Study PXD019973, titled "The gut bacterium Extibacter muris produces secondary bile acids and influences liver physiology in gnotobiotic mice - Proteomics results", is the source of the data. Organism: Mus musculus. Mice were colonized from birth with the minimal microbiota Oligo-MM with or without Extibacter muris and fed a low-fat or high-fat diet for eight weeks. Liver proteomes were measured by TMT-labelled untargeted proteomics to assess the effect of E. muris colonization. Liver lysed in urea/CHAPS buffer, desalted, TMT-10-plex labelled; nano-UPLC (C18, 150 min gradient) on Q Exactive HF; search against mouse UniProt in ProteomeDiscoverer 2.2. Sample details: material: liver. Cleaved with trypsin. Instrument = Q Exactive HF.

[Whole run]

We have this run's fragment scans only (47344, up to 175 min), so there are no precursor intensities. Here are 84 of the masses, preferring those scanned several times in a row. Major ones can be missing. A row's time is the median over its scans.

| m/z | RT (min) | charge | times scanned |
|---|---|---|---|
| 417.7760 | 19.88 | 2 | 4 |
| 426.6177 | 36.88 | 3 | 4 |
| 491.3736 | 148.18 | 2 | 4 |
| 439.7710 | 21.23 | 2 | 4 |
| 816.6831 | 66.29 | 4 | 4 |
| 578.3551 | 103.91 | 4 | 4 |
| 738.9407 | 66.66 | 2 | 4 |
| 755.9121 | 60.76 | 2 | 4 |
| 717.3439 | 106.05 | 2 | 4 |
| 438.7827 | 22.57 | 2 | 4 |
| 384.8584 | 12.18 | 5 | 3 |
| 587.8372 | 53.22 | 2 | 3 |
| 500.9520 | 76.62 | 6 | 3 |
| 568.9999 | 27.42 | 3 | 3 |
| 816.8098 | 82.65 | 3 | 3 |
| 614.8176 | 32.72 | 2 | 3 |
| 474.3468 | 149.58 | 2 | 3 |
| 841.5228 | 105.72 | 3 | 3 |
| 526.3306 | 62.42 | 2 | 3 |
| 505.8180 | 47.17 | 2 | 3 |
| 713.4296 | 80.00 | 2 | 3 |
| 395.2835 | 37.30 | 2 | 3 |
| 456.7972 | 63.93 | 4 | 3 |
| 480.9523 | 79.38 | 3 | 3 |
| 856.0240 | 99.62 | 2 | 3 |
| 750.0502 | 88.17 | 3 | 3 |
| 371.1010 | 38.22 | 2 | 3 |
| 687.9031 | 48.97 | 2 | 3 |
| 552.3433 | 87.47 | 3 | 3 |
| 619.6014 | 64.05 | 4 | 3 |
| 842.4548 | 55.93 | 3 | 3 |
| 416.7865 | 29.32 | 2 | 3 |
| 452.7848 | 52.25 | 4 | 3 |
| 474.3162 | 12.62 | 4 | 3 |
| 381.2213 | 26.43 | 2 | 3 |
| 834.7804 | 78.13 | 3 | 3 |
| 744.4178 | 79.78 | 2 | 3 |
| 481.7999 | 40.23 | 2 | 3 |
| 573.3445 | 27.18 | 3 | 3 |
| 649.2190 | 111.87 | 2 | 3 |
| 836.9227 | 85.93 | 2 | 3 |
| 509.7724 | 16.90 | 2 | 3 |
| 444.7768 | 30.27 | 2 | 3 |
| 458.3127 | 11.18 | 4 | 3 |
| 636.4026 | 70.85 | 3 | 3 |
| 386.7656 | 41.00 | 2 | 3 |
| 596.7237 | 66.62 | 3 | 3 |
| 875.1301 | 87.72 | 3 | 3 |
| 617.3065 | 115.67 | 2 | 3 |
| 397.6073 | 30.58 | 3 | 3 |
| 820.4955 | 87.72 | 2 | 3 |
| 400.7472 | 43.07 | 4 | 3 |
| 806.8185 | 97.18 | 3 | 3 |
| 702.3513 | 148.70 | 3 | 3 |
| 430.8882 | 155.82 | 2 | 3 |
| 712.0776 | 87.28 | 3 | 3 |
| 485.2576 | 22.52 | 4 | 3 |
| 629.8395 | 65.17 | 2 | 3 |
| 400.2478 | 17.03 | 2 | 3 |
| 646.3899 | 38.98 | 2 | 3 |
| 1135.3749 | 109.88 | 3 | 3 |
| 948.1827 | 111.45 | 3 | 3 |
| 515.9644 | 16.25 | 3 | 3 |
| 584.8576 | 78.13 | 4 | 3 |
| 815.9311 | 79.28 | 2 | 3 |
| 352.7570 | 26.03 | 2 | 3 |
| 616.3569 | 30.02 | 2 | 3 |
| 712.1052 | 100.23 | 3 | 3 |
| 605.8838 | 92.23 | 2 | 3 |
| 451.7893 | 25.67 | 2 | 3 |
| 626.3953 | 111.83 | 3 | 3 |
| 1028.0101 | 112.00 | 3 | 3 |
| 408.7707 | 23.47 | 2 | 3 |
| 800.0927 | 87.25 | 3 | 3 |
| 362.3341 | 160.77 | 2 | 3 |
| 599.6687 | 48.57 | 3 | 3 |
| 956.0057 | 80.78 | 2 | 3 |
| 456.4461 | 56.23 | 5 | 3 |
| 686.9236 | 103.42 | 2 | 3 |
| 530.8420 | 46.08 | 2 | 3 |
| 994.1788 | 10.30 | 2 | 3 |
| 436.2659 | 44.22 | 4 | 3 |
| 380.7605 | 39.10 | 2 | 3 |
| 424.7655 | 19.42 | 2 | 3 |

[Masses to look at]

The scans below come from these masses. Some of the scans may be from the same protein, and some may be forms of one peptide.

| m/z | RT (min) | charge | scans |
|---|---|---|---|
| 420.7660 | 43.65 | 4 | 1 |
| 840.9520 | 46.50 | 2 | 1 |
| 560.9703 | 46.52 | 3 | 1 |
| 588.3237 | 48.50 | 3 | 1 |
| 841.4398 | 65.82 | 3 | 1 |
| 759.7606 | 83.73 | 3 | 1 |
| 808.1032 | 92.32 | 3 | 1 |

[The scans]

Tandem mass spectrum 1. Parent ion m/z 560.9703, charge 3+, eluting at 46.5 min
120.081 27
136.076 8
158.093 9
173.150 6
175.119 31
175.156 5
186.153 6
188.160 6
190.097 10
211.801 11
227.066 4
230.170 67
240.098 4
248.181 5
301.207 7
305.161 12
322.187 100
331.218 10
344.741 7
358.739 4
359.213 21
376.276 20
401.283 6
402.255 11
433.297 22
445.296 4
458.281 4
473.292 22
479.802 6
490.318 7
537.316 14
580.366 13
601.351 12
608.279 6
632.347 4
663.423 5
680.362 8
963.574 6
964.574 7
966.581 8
Proposed sequence: [TMT6plex]-ATAQQDQEFGK[TMT6plex]
P(correct): 0.99
Peaks accounted for: y1 at 376.276, y2 at 433.297, y3 at 580.366, b1 at 301.207, b2 at 402.255, b3 at 473.292, b4 at 601.351, a3 at 445.296, immonium F at 120.081, cleaved tag at 230.170

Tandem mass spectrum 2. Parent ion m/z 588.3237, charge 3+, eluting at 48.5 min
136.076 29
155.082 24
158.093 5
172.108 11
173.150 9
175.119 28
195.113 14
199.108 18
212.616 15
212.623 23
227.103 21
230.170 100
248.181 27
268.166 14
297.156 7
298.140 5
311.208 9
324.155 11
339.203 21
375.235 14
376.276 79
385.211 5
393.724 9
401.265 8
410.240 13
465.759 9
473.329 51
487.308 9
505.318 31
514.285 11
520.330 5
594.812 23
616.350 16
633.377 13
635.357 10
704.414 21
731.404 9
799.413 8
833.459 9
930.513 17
Proposed sequence: PGLAAASPAPPEAQEK[TMT6plex]
P(correct): 0.99
Peaks accounted for: y1 at 376.276, y2 at 505.318, y3 at 633.377, y4 at 704.414, y6(2+) at 465.759, y7(2+) at 514.285, b2 at 155.082, b3 at 268.166, b4 at 339.203, b5 at 410.240, b10 at 833.459, b11 at 930.513, y2-H2O at 487.308, y3-NH3 at 616.350, a4 at 311.208, PEA internal at 298.140, PPE internal at 324.155, cleaved tag at 230.170

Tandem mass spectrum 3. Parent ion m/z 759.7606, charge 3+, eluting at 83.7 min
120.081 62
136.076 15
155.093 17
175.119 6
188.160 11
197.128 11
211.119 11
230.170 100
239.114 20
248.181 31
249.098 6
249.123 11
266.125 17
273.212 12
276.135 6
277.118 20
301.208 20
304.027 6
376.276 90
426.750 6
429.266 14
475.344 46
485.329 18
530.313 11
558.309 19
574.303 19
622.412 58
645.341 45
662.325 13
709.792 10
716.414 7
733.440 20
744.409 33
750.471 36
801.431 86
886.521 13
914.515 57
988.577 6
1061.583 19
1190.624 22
Proposed sequence: [TMT6plex]-AQESVGIFEVTHQFVK[TMT6plex]
P(correct): 0.99
Peaks accounted for: y1 at 376.276, y2 at 475.344, y3 at 622.412, y4 at 750.471, y6 at 988.577, b1 at 301.208, b2 at 429.266, b3 at 558.309, b4 at 645.341, b5 at 744.409, b6 at 801.431, b7 at 914.515, b8 at 1061.583, b9 at 1190.624, y4-NH3 at 733.440, a1 at 273.212, a3 at 530.313, a5 at 716.414, a7 at 886.521, TH-CO internal at 211.119, TH internal at 239.114, FE-CO internal at 249.123, HQ internal at 266.125, QF internal at 276.135, FE internal at 277.118, immonium F at 120.081, cleaved tag at 230.170

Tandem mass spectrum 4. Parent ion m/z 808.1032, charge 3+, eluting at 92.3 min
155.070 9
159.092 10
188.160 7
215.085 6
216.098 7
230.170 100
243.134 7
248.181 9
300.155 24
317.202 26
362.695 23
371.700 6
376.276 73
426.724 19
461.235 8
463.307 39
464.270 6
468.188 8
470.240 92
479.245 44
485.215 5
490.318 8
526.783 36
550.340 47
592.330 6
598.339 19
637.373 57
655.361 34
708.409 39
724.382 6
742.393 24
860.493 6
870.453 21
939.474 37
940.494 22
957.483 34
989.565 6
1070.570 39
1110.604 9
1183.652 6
Proposed sequence: [TMT6plex]-SPPSGSQSLLEGIMTASSSK[TMT6plex]
P(correct): 0.99
Peaks accounted for: y1 at 376.276, y2 at 463.307, y3 at 550.340, y4 at 637.373, y5 at 708.409, y7 at 940.494, y9 at 1110.604, b1 at 317.202, b4 at 598.339, b5 at 655.361, b6 at 742.393, b7 at 870.453, b8 at 957.483, b9 at 1070.570, b10 at 1183.652, b6-H2O at 724.382, b8-H2O at 939.474, SQ internal at 216.098, LE internal at 243.134, LEG internal at 300.155, cleaved tag at 230.170

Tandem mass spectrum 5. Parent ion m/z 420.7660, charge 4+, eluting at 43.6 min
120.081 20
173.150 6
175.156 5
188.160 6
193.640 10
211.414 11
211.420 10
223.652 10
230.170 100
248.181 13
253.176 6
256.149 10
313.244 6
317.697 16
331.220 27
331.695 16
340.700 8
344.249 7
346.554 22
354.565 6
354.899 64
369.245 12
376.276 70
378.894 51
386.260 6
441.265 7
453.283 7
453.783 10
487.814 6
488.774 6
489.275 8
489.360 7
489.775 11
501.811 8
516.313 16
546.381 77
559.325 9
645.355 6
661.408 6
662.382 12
Proposed sequence: [TMT6plex]-RFEK[TMT6plex]N[Deamidated]GIK[TMT6plex]
P(correct): 0.90
Peaks accounted for: y1 at 376.276, y2 at 489.360, y3 at 546.381, y4 at 661.408, b1(2+) at 193.640, b3 at 662.382, b3(2+) at 331.695, b5(3+) at 378.894, b2-NH3 at 516.313, b3-NH3 at 645.355, b4-NH3(2+) at 501.811, b5-NH3(2+) at 559.325, immonium F at 120.081, cleaved tag at 230.170

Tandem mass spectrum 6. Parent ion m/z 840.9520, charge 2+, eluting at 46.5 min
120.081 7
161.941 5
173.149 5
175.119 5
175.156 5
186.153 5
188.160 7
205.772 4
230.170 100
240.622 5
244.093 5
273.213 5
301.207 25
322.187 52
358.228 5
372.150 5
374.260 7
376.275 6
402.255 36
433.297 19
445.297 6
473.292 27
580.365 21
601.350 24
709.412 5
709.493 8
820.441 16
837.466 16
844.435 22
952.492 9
The same neutral mass as scan 1, in a different charge state and at about the same time. Recurring here: scan 1's b1, b2, b3, b4, y1, y2 and y3.
Proposed sequence: [TMT6plex]-ATAQQDQEFGK[TMT6plex]
P(correct): 0.99
Peaks accounted for: y1 at 376.275, y2 at 433.297, y3 at 580.365, y4 at 709.412, y5 at 837.466, y6 at 952.492, b1 at 301.207, b2 at 402.255, b3 at 473.292, b4 at 601.350, b6 at 844.435, y5-NH3 at 820.441, a1 at 273.213, a2 at 374.260, a3 at 445.297, QD internal at 244.093, QQD internal at 372.150, immonium F at 120.081, cleaved tag at 230.170

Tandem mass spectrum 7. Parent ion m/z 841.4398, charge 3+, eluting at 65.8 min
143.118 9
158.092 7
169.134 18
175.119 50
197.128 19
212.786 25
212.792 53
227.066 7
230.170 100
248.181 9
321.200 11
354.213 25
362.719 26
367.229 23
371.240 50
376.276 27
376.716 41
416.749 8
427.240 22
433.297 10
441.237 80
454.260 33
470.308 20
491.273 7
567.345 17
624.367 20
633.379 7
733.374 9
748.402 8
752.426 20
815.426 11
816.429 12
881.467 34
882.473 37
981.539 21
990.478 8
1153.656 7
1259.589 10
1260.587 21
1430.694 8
Proposed sequence: [TMT6plex]-HSLGQEVIGIGGSQDESEVPVR
P(correct): 0.99
Peaks accounted for: y1 at 175.119, y3 at 371.240, y4 at 470.308, y7 at 815.426, y12 at 1259.589, b1 at 367.229, b2 at 454.260, b3 at 567.345, b4 at 624.367, b5 at 752.426, b5(2+) at 376.716, b6 at 881.467, b6(2+) at 441.237, y1-NH3 at 158.092, y3-NH3 at 354.213, VP-CO internal at 169.134, VP internal at 197.128, cleaved tag at 230.170, y7 M+1 at 816.429, b6 M+1 at 882.473

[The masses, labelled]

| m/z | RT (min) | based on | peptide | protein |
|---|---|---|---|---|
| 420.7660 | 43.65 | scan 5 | [TMT6plex]-RFEK[TMT6plex]N[Deamidated]GIK[TMT6plex] | Uox |
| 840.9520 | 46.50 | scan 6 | [TMT6plex]-ATAQQDQEFGK[TMT6plex] | Tnks1bp1 (or a close relative) |
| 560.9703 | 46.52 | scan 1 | [TMT6plex]-ATAQQDQEFGK[TMT6plex] | Tnks1bp1 (or a close relative) |
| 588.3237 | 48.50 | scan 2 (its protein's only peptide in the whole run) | PGLAAASPAPPEAQEK[TMT6plex] | Cox17 (rests on one peptide) |
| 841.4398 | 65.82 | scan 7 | [TMT6plex]-HSLGQEVIGIGGSQDESEVPVR | Tnks1bp1 |
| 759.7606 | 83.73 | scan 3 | [TMT6plex]-AQESVGIFEVTHQFVK[TMT6plex] | Czib |
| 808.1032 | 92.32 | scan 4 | [TMT6plex]-SPPSGSQSLLEGIMTASSSK[TMT6plex] | Tnks1bp1 |

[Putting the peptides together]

- Scans 1, 4, 6 and 7: 3 peptides of 182 kDa tankyrase-1-binding protein (Tnks1bp1, P58871). These scans cover residues 795-816, 936-946 and 1437-1456 of its 1720 residues. 1 of the peptides could also come from a close relative.